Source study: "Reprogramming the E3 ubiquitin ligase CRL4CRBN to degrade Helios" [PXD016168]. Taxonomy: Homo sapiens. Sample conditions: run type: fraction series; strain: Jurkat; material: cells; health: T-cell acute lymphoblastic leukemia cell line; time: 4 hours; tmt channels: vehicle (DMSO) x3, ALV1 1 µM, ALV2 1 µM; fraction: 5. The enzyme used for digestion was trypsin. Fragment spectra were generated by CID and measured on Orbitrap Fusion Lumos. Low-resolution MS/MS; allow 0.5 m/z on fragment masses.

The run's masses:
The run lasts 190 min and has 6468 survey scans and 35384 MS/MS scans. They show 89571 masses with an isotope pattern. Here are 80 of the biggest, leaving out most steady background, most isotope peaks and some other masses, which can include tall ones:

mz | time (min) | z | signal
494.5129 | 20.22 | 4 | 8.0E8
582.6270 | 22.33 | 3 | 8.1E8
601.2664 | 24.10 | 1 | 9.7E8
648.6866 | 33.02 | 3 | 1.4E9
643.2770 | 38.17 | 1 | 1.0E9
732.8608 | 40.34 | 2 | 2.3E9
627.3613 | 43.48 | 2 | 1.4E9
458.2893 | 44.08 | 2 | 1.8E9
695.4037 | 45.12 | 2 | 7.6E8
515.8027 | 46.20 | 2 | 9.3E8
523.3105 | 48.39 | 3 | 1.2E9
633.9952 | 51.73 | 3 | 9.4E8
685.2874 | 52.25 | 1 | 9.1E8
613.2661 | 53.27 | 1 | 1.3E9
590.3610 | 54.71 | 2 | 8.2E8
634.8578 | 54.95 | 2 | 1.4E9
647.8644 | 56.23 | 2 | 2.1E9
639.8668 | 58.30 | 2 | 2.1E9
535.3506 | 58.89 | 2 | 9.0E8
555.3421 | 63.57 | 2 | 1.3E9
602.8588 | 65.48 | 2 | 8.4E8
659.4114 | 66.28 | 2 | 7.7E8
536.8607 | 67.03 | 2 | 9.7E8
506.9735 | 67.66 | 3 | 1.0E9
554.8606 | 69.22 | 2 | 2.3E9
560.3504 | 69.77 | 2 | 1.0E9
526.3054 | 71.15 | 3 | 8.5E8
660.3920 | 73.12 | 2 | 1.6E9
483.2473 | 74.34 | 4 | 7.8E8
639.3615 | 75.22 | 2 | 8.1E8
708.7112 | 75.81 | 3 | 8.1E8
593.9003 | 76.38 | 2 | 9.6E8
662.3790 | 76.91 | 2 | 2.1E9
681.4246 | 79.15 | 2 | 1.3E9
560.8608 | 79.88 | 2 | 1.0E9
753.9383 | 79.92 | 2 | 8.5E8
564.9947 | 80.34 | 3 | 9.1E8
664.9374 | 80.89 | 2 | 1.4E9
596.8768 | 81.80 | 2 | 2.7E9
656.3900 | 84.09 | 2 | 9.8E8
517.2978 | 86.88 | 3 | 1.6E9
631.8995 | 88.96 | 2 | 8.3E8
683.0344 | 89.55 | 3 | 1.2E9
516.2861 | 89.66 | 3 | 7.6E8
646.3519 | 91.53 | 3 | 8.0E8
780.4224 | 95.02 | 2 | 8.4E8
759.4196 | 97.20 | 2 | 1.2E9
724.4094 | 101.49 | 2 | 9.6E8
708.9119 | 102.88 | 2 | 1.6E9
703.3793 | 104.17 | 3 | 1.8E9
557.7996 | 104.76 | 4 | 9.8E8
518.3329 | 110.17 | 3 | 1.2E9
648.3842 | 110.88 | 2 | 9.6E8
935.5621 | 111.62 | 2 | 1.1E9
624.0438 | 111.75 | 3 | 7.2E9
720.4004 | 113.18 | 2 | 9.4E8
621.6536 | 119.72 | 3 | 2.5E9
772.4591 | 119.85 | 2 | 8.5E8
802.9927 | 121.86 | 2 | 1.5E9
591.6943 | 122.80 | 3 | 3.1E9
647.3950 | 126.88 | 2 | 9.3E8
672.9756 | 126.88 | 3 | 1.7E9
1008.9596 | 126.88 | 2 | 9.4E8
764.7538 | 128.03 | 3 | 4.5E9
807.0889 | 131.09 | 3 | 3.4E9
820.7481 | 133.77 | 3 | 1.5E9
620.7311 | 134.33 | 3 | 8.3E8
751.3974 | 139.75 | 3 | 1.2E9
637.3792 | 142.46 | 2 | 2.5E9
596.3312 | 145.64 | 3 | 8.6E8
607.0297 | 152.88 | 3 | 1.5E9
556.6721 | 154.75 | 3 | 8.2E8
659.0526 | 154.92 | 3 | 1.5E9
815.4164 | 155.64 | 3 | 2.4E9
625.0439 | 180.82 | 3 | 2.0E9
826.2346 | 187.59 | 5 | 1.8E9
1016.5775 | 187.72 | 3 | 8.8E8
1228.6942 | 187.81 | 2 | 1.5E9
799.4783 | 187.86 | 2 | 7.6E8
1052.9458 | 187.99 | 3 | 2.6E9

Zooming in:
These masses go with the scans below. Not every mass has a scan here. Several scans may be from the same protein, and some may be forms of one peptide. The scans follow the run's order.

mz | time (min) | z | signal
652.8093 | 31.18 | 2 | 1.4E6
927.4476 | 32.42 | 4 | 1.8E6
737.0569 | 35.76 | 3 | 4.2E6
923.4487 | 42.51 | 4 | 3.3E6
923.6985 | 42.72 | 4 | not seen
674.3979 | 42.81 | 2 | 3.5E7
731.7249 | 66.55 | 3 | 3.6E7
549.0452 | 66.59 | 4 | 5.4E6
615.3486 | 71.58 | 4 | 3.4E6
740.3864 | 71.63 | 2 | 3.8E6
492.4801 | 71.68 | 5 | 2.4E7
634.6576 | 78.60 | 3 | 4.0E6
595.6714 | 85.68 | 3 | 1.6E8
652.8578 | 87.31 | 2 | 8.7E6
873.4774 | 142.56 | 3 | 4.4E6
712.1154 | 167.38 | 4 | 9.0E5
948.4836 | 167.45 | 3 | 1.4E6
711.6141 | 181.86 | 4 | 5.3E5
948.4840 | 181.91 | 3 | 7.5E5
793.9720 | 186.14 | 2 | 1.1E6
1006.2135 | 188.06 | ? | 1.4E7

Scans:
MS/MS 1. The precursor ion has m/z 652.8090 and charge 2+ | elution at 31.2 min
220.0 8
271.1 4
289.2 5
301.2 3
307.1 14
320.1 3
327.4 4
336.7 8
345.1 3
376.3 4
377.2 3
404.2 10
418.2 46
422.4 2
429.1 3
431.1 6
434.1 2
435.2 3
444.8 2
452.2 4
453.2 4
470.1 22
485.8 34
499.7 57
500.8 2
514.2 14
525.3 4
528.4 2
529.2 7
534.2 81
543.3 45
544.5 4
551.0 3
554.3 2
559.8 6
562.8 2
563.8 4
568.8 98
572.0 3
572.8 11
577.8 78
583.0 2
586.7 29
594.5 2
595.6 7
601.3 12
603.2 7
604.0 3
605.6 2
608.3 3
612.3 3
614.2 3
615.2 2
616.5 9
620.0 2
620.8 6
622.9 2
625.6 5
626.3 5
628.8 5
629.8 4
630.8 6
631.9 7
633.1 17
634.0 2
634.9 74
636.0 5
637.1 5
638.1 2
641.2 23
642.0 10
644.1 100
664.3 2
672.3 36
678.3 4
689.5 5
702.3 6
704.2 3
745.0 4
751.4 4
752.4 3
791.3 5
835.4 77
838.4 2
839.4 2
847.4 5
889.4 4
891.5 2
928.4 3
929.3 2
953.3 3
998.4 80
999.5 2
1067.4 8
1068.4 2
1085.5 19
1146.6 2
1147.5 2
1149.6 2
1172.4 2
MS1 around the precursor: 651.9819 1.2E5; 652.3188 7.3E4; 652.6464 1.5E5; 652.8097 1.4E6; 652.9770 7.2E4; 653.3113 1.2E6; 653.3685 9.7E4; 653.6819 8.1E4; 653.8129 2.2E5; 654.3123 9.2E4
Peak labels:
220.0 → y(2)
307.1 → y(3)
418.2 → b(5)++
452.2 → y(4)-H2O
470.1 → y(4)
499.7 → b(6)++
514.2 → b(2)
543.3 → b(7)++
586.7 → b(8)++
601.3 → b(3)
633.1 → y(5)
634.0 → y(5) isotope
644.1 → prec-H2O++
672.3 → b(4)
704.2 → y(6)
791.3 → y(7)
835.4 → b(5)
928.4 → y(8)
998.4 → b(6)
999.5 → b(6) isotope
1067.4 → b(7)-H2O
1068.4 → b(7)-H2O isotope
1085.5 → b(7)
1172.4 → b(8)
Top candidate: (+229.16)-FHSAYYSSN (0.99)

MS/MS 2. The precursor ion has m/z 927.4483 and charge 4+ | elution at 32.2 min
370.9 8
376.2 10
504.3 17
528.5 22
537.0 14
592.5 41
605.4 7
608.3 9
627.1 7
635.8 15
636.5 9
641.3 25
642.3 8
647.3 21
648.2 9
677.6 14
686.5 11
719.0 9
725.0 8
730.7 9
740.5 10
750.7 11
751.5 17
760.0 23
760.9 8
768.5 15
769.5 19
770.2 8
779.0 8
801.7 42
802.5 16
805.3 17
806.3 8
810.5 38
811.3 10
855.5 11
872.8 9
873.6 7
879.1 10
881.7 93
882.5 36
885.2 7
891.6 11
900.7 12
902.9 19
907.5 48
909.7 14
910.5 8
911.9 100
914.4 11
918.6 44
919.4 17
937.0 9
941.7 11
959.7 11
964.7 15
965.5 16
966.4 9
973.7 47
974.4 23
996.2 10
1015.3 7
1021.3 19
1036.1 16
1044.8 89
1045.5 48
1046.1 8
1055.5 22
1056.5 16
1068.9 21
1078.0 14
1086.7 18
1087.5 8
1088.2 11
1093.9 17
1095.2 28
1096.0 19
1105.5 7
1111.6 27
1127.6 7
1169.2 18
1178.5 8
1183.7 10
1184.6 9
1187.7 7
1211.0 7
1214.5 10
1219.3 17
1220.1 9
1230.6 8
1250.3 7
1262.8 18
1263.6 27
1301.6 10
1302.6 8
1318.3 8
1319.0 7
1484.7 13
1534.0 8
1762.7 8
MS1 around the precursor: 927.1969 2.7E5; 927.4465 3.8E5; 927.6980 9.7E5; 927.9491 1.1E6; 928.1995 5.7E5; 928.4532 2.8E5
Peak labels:
370.9 → y(4)++
376.2 → y(1)
504.3 → y(2)
528.5 → b(8)++
592.5 → b(9)++
635.8 → b(10)++
641.3 → y(3)
642.3 → y(3) isotope
647.3 → b(4)
648.2 → b(4) isotope
686.5 → b(11)++
730.7 → y(18)+++
740.5 → y(4)
760.0 → b(12)++
768.5 → y(12)++
805.3 → b(6)
806.3 → b(6) isotope
810.5 → b(13)++
855.5 → y(5)
881.7 → y(14)++
909.7 → b(15)++
918.6 → b(7)
919.4 → b(7) isotope
965.5 → y(6)-H2O
966.4 → y(6)-H2O isotope
973.7 → b(16)++
996.2 → y(16)++
1044.8 → y(17)++
1055.5 → b(8)
1056.5 → b(8) isotope
1086.7 → b(18)++
1095.2 → y(18)++
1127.6 → y(8)
1183.7 → b(9)
1184.6 → b(9) isotope
1214.5 → y(9)
1219.3 → y(20)++
1262.8 → y(21)++
1301.6 → y(10)
1302.6 → y(10) isotope
1319.0 → b(23)++
1534.0 → b(27)++
Top candidate: (+229.16)-TNSDSALHQSTM(+15.99)TPTQPESFSSGSQDVHQK(+229.16) (0.99)

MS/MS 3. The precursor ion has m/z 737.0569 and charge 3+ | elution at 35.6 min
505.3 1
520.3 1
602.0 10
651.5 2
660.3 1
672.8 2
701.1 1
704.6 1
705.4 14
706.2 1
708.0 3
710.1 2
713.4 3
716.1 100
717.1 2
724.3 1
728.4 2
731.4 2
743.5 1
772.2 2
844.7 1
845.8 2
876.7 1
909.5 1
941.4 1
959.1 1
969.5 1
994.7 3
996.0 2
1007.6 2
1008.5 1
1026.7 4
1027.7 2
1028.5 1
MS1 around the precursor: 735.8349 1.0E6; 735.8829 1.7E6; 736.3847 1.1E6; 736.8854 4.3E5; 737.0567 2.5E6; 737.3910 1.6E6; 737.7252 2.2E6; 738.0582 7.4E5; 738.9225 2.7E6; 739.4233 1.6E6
Peak labels:
602.0 → b(8)++
708.0 → b(10)++
Top candidate: (+229.16)-VESQEREDVLAGM(+15.99)SGK(+229.16) (0.90)

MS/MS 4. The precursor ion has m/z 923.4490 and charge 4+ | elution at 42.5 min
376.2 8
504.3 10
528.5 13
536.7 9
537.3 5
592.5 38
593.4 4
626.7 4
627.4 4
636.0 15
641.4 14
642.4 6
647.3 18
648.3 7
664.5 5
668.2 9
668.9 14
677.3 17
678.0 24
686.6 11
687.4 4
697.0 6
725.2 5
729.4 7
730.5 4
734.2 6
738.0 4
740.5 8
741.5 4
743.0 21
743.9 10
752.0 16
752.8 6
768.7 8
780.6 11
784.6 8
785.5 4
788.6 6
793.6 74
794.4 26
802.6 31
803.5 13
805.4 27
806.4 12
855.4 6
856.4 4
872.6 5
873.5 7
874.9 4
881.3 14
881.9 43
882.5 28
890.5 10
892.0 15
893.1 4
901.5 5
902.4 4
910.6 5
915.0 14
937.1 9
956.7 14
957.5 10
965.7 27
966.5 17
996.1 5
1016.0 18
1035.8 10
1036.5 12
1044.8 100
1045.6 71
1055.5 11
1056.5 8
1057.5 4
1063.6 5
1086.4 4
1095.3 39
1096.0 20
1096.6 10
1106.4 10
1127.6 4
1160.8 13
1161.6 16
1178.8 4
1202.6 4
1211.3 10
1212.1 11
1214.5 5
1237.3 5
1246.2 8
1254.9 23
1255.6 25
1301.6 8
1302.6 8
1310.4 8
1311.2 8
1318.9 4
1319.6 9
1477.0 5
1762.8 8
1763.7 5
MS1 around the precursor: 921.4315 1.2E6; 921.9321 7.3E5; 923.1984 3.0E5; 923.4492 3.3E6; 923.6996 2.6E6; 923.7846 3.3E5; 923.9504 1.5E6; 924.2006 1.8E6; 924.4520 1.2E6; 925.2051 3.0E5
Compared with scan 2, the neutral mass is about 16.00 Da lighter. The peaks in common include that scan's y(5), y(8), y(9), y(10), y(14)++, y(16)++, y(17)++ and y(18)++. Shifted by that mass, divided by the ion's charge: scan 2's b(12)++ to 752.0, b(13)++ to 802.6, b(16)++ to 965.7, b(23)++ to 1311.2, y(20)++ to 1211.3.
Peak labels:
376.2 → y(1)
504.3 → y(2)
528.5 → b(8)++
592.5 → b(9)++
636.0 → b(10)++
641.4 → y(3)
642.4 → y(3) isotope
647.3 → b(4)
648.3 → b(4) isotope
686.6 → b(11)++
734.2 → b(5)
740.5 → y(4)
741.5 → y(4) isotope
752.0 → b(12)++
793.6 → b(13)-H2O++
802.6 → b(13)++
805.4 → b(6)
806.4 → b(6) isotope
855.4 → y(5)
856.4 → y(5) isotope
881.9 → y(14)++
890.5 → a(7)
956.7 → b(16)-H2O++
965.7 → b(16)++
996.1 → y(16)++
1044.8 → y(17)++
1055.5 → b(8)
1056.5 → b(8) isotope
1095.3 → y(18)++
1127.6 → y(8)
1160.8 → y(19)++
1211.3 → y(20)++
1214.5 → y(9)
1254.9 → y(21)++
1301.6 → y(10)
1302.6 → y(10) isotope
1311.2 → b(23)++
1318.9 → y(22)++
Top candidate: (+229.16)-TNSDSALHQSTMTPTQPESFSSGSQDVHQK(+229.16) (0.99)

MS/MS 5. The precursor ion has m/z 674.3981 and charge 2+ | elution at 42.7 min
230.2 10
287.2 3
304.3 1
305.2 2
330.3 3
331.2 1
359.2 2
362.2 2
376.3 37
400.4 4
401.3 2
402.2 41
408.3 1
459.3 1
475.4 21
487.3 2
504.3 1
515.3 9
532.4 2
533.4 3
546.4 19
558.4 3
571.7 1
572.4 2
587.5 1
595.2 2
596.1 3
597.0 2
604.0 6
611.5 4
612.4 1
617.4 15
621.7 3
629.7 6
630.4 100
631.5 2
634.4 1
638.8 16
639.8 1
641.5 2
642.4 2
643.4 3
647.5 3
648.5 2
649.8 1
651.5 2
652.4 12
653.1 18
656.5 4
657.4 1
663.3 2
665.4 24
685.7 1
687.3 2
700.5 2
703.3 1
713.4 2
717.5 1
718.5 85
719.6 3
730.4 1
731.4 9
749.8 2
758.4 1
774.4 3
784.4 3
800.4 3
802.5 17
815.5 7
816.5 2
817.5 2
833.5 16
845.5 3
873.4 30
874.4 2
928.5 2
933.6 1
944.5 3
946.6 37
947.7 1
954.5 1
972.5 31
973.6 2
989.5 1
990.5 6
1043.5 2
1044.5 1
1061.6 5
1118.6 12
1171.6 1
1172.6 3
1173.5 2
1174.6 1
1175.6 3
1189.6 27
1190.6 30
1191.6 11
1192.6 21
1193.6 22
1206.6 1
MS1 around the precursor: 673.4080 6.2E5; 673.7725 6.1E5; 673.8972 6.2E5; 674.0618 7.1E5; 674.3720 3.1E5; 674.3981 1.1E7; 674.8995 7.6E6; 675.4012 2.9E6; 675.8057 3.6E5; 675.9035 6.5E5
Peak labels:
287.2 → b(1)
376.3 → y(1)
402.2 → b(2)
475.4 → y(2)
515.3 → b(3)
546.4 → y(3)
617.4 → y(4)
630.4 → b(4)
631.5 → b(4) isotope
665.4 → prec-H2O++
700.5 → y(5)-H2O
718.5 → y(5)
719.6 → y(5) isotope
731.4 → b(5)
784.4 → b(6)-H2O
802.5 → b(6)
815.5 → y(6)-H2O
833.5 → y(6)
845.5 → a(7)
873.4 → b(7)
874.4 → b(7) isotope
944.5 → a(8)
946.6 → y(7)
947.7 → y(7) isotope
972.5 → b(8)
973.6 → b(8) isotope
1061.6 → y(8)
Top candidate: (+229.16)-GDLDTAAVK(+229.16) (0.99)

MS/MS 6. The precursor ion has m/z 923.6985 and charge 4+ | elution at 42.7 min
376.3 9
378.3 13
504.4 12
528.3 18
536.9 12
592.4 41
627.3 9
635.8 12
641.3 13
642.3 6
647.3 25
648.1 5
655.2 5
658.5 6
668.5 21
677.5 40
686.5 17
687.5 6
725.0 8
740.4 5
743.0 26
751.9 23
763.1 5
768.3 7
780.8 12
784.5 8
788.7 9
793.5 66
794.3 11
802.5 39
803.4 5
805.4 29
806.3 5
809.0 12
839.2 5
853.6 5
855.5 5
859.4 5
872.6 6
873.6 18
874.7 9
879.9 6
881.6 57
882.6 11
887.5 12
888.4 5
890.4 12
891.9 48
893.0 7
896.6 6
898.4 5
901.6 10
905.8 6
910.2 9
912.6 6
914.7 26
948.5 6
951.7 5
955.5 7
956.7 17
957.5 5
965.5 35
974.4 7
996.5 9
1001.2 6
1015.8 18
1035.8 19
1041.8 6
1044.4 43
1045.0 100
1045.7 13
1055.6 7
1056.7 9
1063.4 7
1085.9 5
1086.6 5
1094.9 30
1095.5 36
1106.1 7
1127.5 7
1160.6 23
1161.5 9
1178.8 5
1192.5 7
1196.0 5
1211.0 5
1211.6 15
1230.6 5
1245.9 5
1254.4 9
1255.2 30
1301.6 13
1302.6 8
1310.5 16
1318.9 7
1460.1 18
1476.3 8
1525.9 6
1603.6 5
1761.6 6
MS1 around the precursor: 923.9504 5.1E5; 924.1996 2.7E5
Peak labels:
376.3 → y(1)
504.4 → y(2)
528.3 → b(8)++
592.4 → b(9)++
635.8 → b(10)++
641.3 → y(3)
642.3 → y(3) isotope
647.3 → b(4)
686.5 → b(11)++
740.4 → y(4)
751.9 → b(12)++
802.5 → b(13)++
805.4 → b(6)
806.3 → b(6) isotope
855.5 → y(5)
881.6 → y(14)++
890.4 → a(7)
901.6 → b(15)++
965.5 → b(16)++
996.5 → y(16)++
1015.8 → y(26)+++
1044.4 → y(17)++
1055.6 → b(8)
1095.5 → y(18)++
1127.5 → y(8)
1160.6 → y(19)++
1211.6 → y(20)++
1301.6 → y(10)
1302.6 → y(10) isotope
1318.9 → y(22)++
1476.3 → b(26)++
1525.9 → b(27)++
1603.6 → b(13)
Top candidate: (+229.16)-TNSDSALHQSTMTPTQPESFSSGSQDVHQK(+229.16) at M+1 (0.95)

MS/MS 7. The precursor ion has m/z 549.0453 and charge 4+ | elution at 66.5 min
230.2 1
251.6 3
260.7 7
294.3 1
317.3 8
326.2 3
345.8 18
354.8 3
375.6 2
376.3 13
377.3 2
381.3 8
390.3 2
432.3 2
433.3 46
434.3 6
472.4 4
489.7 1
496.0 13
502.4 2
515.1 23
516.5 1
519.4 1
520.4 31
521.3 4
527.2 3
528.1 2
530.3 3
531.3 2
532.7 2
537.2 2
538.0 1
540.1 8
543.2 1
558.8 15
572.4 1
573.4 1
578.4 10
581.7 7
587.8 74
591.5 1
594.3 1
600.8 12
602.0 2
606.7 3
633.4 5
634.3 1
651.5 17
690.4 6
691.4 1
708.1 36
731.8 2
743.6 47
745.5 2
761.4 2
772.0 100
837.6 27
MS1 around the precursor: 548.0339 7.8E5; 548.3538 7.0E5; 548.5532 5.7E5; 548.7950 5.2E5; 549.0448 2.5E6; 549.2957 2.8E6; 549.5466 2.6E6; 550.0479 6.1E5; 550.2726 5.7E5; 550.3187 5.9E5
Peak labels:
260.7 → y(3)++
326.2 → y(4)++
354.8 → y(5)++
376.3 → y(1)
377.3 → y(1) isotope
433.3 → y(2)
434.3 → y(2) isotope
502.4 → y(3)-H2O
520.4 → y(3)
521.3 → y(3) isotope
633.4 → y(4)-H2O
634.3 → y(4)-H2O isotope
651.5 → y(4) or b(9)++
690.4 → y(5)-H2O
691.4 → y(5)-H2O isotope
708.1 → b(10)++
743.6 → b(11)++
772.0 → b(12)++
837.6 → b(13)++
Top candidate: (+229.16)-VESQEREDVLAGMSGK(+229.16) (0.99)

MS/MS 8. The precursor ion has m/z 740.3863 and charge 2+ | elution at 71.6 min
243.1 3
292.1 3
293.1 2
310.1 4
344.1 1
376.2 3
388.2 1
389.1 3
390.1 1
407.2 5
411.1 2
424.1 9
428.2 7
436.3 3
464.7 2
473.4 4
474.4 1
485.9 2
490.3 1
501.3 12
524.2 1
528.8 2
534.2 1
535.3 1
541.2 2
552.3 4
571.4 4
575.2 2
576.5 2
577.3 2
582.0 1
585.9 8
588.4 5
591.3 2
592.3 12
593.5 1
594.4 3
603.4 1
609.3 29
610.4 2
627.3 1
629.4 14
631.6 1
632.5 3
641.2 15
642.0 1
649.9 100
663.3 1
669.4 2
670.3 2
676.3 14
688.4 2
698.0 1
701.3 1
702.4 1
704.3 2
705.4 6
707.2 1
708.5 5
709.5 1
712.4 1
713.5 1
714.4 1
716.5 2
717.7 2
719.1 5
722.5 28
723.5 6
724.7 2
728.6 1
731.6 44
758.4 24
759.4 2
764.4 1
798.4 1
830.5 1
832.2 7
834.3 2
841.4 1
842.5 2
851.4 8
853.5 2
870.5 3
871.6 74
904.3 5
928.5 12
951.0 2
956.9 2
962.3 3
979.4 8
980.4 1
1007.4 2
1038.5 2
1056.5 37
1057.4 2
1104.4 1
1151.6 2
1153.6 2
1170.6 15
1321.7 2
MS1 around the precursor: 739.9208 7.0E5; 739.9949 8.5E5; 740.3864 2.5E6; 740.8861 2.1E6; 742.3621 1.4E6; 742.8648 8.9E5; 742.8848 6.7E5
Peak labels:
292.1 → y(2)-H2O
310.1 → y(2)
407.2 → y(3)-NH3
424.1 → y(3)
473.4 → a(3)
501.3 → b(3)
552.3 → y(4)
592.3 → y(5)-NH3
609.3 → y(5)
610.4 → y(5) isotope
629.4 → b(4)
705.4 → y(6)-NH3
722.5 → y(6)
723.5 → y(6) isotope
731.6 → prec-H2O++
758.4 → b(5)
759.4 → b(5) isotope
851.4 → y(7)
871.6 → b(6)
928.5 → b(7)
962.3 → y(8)-NH3
979.4 → y(8)
980.4 → y(8) isotope
1056.5 → b(8)
1057.4 → b(8) isotope
1153.6 → b(9)-NH3
1170.6 → b(9)
Top candidate: (+229.16)-GTIQELGQNQY (0.99)

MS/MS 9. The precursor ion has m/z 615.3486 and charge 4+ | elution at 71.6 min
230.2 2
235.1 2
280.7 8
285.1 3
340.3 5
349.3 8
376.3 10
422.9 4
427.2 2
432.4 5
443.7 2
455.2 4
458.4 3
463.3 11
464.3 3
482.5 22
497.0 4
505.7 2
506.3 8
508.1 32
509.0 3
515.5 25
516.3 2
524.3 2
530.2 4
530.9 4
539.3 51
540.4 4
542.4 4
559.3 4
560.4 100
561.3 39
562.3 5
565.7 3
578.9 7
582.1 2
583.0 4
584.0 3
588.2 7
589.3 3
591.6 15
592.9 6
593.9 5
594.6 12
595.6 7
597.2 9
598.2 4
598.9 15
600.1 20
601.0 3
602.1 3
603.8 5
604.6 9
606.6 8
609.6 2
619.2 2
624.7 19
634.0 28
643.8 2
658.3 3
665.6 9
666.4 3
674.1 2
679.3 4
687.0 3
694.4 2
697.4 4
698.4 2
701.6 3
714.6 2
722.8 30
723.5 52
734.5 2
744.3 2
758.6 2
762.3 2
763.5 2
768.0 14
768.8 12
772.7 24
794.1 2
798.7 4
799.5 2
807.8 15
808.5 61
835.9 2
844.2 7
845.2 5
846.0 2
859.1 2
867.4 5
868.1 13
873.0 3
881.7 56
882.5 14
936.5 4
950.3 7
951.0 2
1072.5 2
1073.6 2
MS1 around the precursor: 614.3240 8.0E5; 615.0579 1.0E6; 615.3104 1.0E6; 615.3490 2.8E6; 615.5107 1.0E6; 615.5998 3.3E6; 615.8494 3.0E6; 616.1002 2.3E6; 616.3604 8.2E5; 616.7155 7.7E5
Peak labels:
376.3 → y(1)
463.3 → y(2)
464.3 → y(2) isotope
482.5 → b(8)+++
508.1 → y(7)++
515.5 → b(9)+++
539.3 → b(10)+++
542.4 → y(3)-H2O
560.4 → y(3)
561.3 → y(3) isotope
597.2 → b(6)++
624.7 → y(14)+++ or y(9)-H2O++
634.0 → y(9)++ or b(12)+++
665.6 → b(7)++
697.4 → y(4)
698.4 → y(4) isotope
722.8 → b(8)++
772.7 → b(9)++
807.8 → b(10)++
881.7 → b(11)++
936.5 → y(14)++
Top candidate: (+229.16)-K(+229.16)FEESIHDVAFHPSK(+229.16) (0.99)

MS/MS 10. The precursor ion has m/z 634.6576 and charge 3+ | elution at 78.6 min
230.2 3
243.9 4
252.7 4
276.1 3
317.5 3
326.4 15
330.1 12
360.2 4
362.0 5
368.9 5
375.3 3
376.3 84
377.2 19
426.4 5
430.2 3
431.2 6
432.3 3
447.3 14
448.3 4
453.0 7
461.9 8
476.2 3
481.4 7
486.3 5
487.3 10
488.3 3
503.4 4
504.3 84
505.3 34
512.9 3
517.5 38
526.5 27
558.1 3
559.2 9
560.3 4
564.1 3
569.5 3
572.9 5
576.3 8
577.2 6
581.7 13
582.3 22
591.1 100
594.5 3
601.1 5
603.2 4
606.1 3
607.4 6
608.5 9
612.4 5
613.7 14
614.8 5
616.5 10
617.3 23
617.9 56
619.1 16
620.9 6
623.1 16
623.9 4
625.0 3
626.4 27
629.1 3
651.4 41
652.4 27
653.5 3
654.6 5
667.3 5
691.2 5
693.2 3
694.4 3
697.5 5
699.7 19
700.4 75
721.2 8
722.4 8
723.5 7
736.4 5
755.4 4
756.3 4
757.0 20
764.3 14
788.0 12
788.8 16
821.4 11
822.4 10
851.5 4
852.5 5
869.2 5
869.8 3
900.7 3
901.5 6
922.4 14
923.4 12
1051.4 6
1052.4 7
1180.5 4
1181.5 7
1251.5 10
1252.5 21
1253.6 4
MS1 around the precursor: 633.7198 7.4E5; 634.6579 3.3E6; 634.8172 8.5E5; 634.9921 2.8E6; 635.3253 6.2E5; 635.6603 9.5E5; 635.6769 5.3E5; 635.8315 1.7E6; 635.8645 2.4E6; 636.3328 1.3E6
Peak labels:
326.4 → y(3)++
376.3 → y(1)
377.2 → y(1) isotope
430.2 → b(2)
487.3 → y(2)-NH3
488.3 → y(2)-NH3 isotope
504.3 → y(2)
505.3 → y(2) isotope
517.5 → b(7)-H2O++
526.5 → b(7)++
559.2 → b(3)
560.3 → b(3) isotope
581.7 → b(8)-H2O++
591.1 → b(8)++
617.3 → b(9)-H2O++
626.4 → b(9)++
651.4 → y(3)
699.7 → b(10)++
764.3 → b(11)++
821.4 → b(5)
851.5 → y(5)
922.4 → b(6)
1051.4 → b(7)
1180.5 → b(8)
1251.5 → b(9)
Top candidate: (+229.16)-SIEDM(+15.99)TEEAFQK(+229.16) (0.99)

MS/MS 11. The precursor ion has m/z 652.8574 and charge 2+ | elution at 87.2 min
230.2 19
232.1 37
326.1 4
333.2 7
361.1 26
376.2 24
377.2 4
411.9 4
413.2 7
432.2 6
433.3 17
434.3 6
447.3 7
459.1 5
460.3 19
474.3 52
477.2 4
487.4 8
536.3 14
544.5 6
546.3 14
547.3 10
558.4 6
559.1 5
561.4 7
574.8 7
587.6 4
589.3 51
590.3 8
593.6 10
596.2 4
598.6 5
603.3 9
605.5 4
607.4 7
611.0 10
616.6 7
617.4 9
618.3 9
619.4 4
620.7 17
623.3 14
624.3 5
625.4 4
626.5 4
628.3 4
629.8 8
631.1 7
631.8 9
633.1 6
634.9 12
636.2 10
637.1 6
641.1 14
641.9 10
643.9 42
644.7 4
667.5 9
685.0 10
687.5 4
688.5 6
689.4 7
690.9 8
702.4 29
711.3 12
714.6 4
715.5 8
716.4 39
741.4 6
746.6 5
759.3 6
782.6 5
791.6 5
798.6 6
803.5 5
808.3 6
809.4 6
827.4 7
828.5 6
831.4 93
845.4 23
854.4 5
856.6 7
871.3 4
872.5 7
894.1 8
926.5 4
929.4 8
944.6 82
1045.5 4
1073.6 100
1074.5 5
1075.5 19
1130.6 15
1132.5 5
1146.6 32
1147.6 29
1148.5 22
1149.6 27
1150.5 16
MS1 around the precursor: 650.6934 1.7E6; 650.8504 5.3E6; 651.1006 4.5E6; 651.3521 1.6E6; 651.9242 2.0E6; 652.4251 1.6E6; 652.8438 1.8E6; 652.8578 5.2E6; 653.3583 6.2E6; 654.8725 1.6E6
Peak labels:
232.1 → y(2)
333.2 → a(1)
361.1 → y(3) or b(1)
460.3 → b(2)
474.3 → y(4)
561.4 → a(3)
589.3 → b(3)
590.3 → b(3) isotope
603.3 → y(5)
643.9 → prec-H2O++
702.4 → b(4)
716.4 → y(6)
803.5 → a(5)
827.4 → y(7)-H2O
831.4 → b(5)
845.4 → y(7)
944.6 → y(8) or b(6)
1045.5 → a(7)
1073.6 → b(7)
1074.5 → b(7) isotope
1130.6 → b(8)
Top candidate: (+229.16)-MVEIEIEGR (0.99)

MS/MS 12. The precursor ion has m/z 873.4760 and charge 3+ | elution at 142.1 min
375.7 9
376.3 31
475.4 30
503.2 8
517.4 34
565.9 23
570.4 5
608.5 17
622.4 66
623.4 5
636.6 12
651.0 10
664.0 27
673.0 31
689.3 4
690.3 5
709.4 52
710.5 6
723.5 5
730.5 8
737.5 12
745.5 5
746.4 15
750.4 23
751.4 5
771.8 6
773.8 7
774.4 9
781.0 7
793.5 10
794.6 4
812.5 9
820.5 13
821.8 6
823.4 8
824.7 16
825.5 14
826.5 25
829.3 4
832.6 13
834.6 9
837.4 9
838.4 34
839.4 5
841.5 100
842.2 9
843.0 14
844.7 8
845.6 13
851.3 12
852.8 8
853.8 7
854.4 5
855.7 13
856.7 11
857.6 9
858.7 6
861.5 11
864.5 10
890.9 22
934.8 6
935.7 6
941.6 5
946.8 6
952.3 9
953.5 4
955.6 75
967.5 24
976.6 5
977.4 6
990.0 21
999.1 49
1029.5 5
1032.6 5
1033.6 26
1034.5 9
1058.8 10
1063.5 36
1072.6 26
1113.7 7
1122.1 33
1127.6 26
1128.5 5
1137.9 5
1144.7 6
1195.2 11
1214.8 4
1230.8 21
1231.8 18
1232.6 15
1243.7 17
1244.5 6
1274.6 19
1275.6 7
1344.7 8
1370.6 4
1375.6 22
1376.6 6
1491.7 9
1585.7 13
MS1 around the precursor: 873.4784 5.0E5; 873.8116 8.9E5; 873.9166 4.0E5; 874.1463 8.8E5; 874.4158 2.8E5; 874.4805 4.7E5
Peak labels:
375.7 → b(2)++
376.3 → y(1)
475.4 → y(2)
517.4 → b(5)++
565.9 → b(6)++
622.4 → y(3)
623.4 → y(3) isotope
664.0 → b(8)-H2O++
673.0 → b(8)++
709.4 → y(4)
710.5 → y(4) isotope
737.5 → b(9)-H2O++
746.4 → b(9)++
750.4 → b(2)
751.4 → b(2) isotope
793.5 → y(11)++
820.5 → y(5)-H2O
826.5 → b(10)++
838.4 → y(5)
839.4 → y(5) isotope
890.9 → b(11)++
955.6 → b(12)++
967.5 → y(6)
990.0 → b(13)-H2O++
999.1 → b(13)++
1033.6 → b(5)
1034.5 → b(5) isotope
1063.5 → b(14)-H2O++
1072.6 → b(14)++
1122.1 → b(15)++
1127.6 → y(7)
1128.5 → y(7) isotope
1243.7 → b(7)
1244.5 → b(7) isotope
1274.6 → y(8)
1275.6 → y(8) isotope
1344.7 → b(8)
1375.6 → y(9)
1376.6 → y(9) isotope
1491.7 → b(9)
1585.7 → y(11)
Top candidate: (+229.16)-YK(+229.16)PGEPITFC(+57.02)EESFVK(+229.16) (0.99)

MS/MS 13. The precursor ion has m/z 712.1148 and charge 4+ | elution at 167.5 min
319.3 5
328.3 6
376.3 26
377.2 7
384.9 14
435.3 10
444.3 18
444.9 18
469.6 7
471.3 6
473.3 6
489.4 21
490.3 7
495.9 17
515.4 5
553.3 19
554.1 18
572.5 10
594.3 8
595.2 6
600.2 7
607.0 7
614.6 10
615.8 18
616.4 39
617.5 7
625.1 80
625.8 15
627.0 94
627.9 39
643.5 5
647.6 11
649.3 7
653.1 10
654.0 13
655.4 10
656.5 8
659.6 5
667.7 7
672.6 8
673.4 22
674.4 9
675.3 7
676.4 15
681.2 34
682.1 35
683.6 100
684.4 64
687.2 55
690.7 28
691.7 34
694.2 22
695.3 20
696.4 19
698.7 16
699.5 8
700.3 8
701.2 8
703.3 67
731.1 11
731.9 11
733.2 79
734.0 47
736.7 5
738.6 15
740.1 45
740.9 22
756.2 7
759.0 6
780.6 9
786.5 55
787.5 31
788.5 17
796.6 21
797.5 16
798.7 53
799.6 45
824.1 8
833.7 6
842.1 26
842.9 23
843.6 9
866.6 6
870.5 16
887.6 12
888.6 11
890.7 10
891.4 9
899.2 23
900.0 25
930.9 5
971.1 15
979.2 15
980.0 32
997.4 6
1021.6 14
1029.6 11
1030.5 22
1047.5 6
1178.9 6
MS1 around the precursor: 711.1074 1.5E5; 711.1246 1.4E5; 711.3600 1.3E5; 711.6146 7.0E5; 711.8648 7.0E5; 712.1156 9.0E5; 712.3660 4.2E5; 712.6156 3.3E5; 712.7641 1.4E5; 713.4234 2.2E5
Peak labels:
376.3 → y(1)
377.2 → y(1) isotope
489.4 → y(2)
490.3 → y(2) isotope
495.9 → y(6)++
553.3 → y(7)++
572.5 → b(3)
627.0 → y(8)++
649.3 → y(3)
655.4 → b(4)-H2O
673.4 → b(4)
674.4 → b(4) isotope
683.6 → y(9)++
690.7 → b(10)++
731.1 → b(11)-H2O++
733.2 → y(10)++
740.1 → b(11)++
786.5 → b(5)
787.5 → b(5) isotope
796.6 → b(12)++
798.7 → y(11)++
842.1 → y(12)++
887.6 → b(6)
899.2 → y(13)++
979.2 → y(14)++
1029.6 → y(15)++ or b(7)-H2O
1030.5 → b(7)-NH3
1047.5 → b(7)
Top candidate: (+229.16)-LQTTLTC(+57.02)NSMVLFDHM(+15.99)GC(+57.02)LK(+229.16) at M+2 (0.98)

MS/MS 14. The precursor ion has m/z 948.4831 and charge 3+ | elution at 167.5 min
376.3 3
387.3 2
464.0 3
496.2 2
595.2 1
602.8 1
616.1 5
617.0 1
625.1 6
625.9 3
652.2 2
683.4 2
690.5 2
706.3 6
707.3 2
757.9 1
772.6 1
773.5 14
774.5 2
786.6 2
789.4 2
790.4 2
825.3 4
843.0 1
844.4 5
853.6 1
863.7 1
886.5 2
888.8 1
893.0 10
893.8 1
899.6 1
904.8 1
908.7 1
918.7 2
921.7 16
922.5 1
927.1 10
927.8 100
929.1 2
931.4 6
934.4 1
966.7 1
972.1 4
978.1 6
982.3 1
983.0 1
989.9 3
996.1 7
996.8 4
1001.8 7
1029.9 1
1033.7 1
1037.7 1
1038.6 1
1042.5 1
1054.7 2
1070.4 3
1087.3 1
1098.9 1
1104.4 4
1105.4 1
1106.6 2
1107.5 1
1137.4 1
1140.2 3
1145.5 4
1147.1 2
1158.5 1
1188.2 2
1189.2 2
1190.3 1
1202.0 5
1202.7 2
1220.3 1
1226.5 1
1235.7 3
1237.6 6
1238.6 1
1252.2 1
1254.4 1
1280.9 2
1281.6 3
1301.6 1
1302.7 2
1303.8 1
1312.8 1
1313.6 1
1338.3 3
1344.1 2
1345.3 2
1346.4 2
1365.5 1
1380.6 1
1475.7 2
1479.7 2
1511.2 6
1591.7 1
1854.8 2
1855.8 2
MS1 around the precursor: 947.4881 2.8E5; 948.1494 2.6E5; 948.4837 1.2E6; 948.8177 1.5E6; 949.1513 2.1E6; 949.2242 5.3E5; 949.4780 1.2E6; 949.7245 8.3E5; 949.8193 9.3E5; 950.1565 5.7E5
Peak labels:
376.3 → y(1)
706.3 → y(4)
707.3 → y(4) isotope
789.4 → y(11)-H2O++
927.8 → b(14)++
996.1 → b(15)++
1235.7 → y(8)-NH3
Top candidate: (+229.16)-LQTTLTC(+57.02)NSMVLFDHM(+15.99)GC(+57.02)LK(+229.16) (0.90)

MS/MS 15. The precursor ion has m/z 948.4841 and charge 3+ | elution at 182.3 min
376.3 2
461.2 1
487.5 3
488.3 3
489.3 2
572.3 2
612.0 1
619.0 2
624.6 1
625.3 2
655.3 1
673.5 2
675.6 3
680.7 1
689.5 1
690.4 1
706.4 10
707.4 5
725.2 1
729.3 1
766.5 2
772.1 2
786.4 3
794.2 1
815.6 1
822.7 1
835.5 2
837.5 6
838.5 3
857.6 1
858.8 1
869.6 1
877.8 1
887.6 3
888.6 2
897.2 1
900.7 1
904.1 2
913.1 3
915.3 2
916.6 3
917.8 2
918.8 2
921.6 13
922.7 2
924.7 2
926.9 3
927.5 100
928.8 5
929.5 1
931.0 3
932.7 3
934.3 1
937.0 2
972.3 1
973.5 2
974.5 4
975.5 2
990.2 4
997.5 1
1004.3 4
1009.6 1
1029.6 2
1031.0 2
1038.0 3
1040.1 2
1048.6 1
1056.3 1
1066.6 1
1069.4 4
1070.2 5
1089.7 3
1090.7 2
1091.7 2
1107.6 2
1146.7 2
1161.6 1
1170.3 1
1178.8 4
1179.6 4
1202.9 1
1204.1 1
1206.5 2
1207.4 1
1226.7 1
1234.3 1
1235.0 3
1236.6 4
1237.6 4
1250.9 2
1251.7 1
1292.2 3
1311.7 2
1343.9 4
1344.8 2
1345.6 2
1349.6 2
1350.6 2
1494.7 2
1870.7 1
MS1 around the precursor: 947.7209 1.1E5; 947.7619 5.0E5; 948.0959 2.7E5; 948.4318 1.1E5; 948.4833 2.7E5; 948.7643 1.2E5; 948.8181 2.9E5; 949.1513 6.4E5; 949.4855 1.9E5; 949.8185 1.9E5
Peak labels:
376.3 → y(1)
619.0 → y(8)++
706.4 → y(4)
707.4 → y(4) isotope
786.4 → b(5)
837.5 → y(5)
838.5 → y(5) isotope
887.6 → b(6)
974.5 → y(6)
975.5 → y(6) isotope
1004.3 → b(15)++
1236.6 → y(8)
1237.6 → y(8) isotope
1349.6 → y(9)
1350.6 → y(9) isotope
Top candidate: (+229.16)-LQTTLTC(+57.02)NSM(+15.99)VLFDHMGC(+57.02)LK(+229.16) (0.99)

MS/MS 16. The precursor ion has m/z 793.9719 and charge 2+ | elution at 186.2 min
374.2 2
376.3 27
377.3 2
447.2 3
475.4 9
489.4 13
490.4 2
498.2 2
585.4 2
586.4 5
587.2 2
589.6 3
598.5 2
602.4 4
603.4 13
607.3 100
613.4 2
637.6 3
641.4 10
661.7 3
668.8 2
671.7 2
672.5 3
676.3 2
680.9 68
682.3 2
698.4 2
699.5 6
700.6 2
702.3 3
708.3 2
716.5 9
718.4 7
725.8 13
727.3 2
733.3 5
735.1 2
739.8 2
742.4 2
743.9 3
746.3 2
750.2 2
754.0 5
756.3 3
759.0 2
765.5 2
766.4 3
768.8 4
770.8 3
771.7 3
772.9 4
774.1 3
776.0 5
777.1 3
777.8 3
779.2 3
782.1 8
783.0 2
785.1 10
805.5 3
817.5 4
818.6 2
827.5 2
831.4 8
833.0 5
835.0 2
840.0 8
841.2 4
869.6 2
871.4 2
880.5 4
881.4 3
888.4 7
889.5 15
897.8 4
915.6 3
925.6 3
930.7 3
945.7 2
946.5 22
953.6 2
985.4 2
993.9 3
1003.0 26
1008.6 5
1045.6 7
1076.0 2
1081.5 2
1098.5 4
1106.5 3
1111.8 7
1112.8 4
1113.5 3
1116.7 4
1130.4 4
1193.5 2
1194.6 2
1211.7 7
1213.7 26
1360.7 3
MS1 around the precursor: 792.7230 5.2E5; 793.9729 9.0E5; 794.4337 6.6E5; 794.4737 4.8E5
Peak labels:
374.2 → b(3)
376.3 → y(1)
377.3 → y(1) isotope
489.4 → y(2)
490.4 → y(2) isotope
585.4 → y(3)-NH3
602.4 → y(3)
607.3 → y(9)++
613.4 → a(6)
641.4 → b(6)
680.9 → y(10)++
698.4 → y(4)-H2O
716.5 → y(4)
785.1 → prec-H2O++
831.4 → y(5)
871.4 → b(8)
946.5 → y(6)
1045.6 → y(7)
1081.5 → b(10)-NH3
1098.5 → b(10)
1116.7 → y(8)
1193.5 → b(11)-H2O
1211.7 → b(11)
1213.7 → y(9)
1360.7 → y(10)
Top candidate: LLFPAVDDNLLK(+229.16) (0.99)

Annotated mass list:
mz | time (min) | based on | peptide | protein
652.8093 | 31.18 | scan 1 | (+229.16)-FHSAYYSSN | IDE
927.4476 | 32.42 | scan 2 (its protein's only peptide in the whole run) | (+229.16)-TNSDSALHQSTM(+15.99)TPTQPESFSSGSQDVHQK(+229.16) | CRTC1 (rests on one peptide)
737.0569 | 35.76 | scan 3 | (+229.16)-VESQEREDVLAGM(+15.99)SGK(+229.16) | TOP2B
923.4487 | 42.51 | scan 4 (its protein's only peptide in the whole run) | (+229.16)-TNSDSALHQSTMTPTQPESFSSGSQDVHQK(+229.16) | CRTC1 (rests on one peptide)
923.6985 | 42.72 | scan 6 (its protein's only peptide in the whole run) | (+229.16)-TNSDSALHQSTMTPTQPESFSSGSQDVHQK(+229.16) at M+1 | CRTC1 (rests on one peptide)
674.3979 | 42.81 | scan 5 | (+229.16)-GDLDTAAVK(+229.16) | TOP2B
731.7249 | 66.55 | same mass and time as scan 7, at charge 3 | (+229.16)-VESQEREDVLAGMSGK(+229.16) | TOP2B
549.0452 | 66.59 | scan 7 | (+229.16)-VESQEREDVLAGMSGK(+229.16) | TOP2B
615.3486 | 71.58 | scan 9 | (+229.16)-K(+229.16)FEESIHDVAFHPSK(+229.16) | STRN
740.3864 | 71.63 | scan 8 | (+229.16)-GTIQELGQNQY | TOP2B
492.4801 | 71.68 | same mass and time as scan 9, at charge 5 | (+229.16)-K(+229.16)FEESIHDVAFHPSK(+229.16) | STRN
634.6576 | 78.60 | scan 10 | (+229.16)-SIEDM(+15.99)TEEAFQK(+229.16) | IDE
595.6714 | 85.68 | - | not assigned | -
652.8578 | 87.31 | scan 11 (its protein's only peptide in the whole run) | (+229.16)-MVEIEIEGR | BRD1 (rests on one peptide)
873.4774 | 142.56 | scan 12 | (+229.16)-YK(+229.16)PGEPITFC(+57.02)EESFVK(+229.16) | DENND1B
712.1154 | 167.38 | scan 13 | (+229.16)-LQTTLTC(+57.02)NSMVLFDHM(+15.99)GC(+57.02)LK(+229.16) at M+2 | TOP2B
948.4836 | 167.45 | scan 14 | (+229.16)-LQTTLTC(+57.02)NSMVLFDHM(+15.99)GC(+57.02)LK(+229.16) | TOP2B
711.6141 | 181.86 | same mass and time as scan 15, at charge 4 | (+229.16)-LQTTLTC(+57.02)NSM(+15.99)VLFDHMGC(+57.02)LK(+229.16) | TOP2B
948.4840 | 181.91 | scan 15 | (+229.16)-LQTTLTC(+57.02)NSM(+15.99)VLFDHMGC(+57.02)LK(+229.16) | TOP2B
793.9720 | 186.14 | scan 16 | LLFPAVDDNLLK(+229.16) | TOP2B
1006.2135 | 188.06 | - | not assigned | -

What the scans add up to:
- Scans 1 and 10: 2 peptides of Insulin-degrading enzyme (IDE, P14735). These scans cover residues 244-252 and 873-884 of its 1019 residues.
- Scans 3, 5, 7, 8, 13, 14, 15 and 16: 5 peptides of DNA topoisomerase 2-beta (TOP2B, Q02880). These scans cover residues 837-848, 918-928, 1012-1031, 1199-1214 and 1263-1271 of its 1626 residues.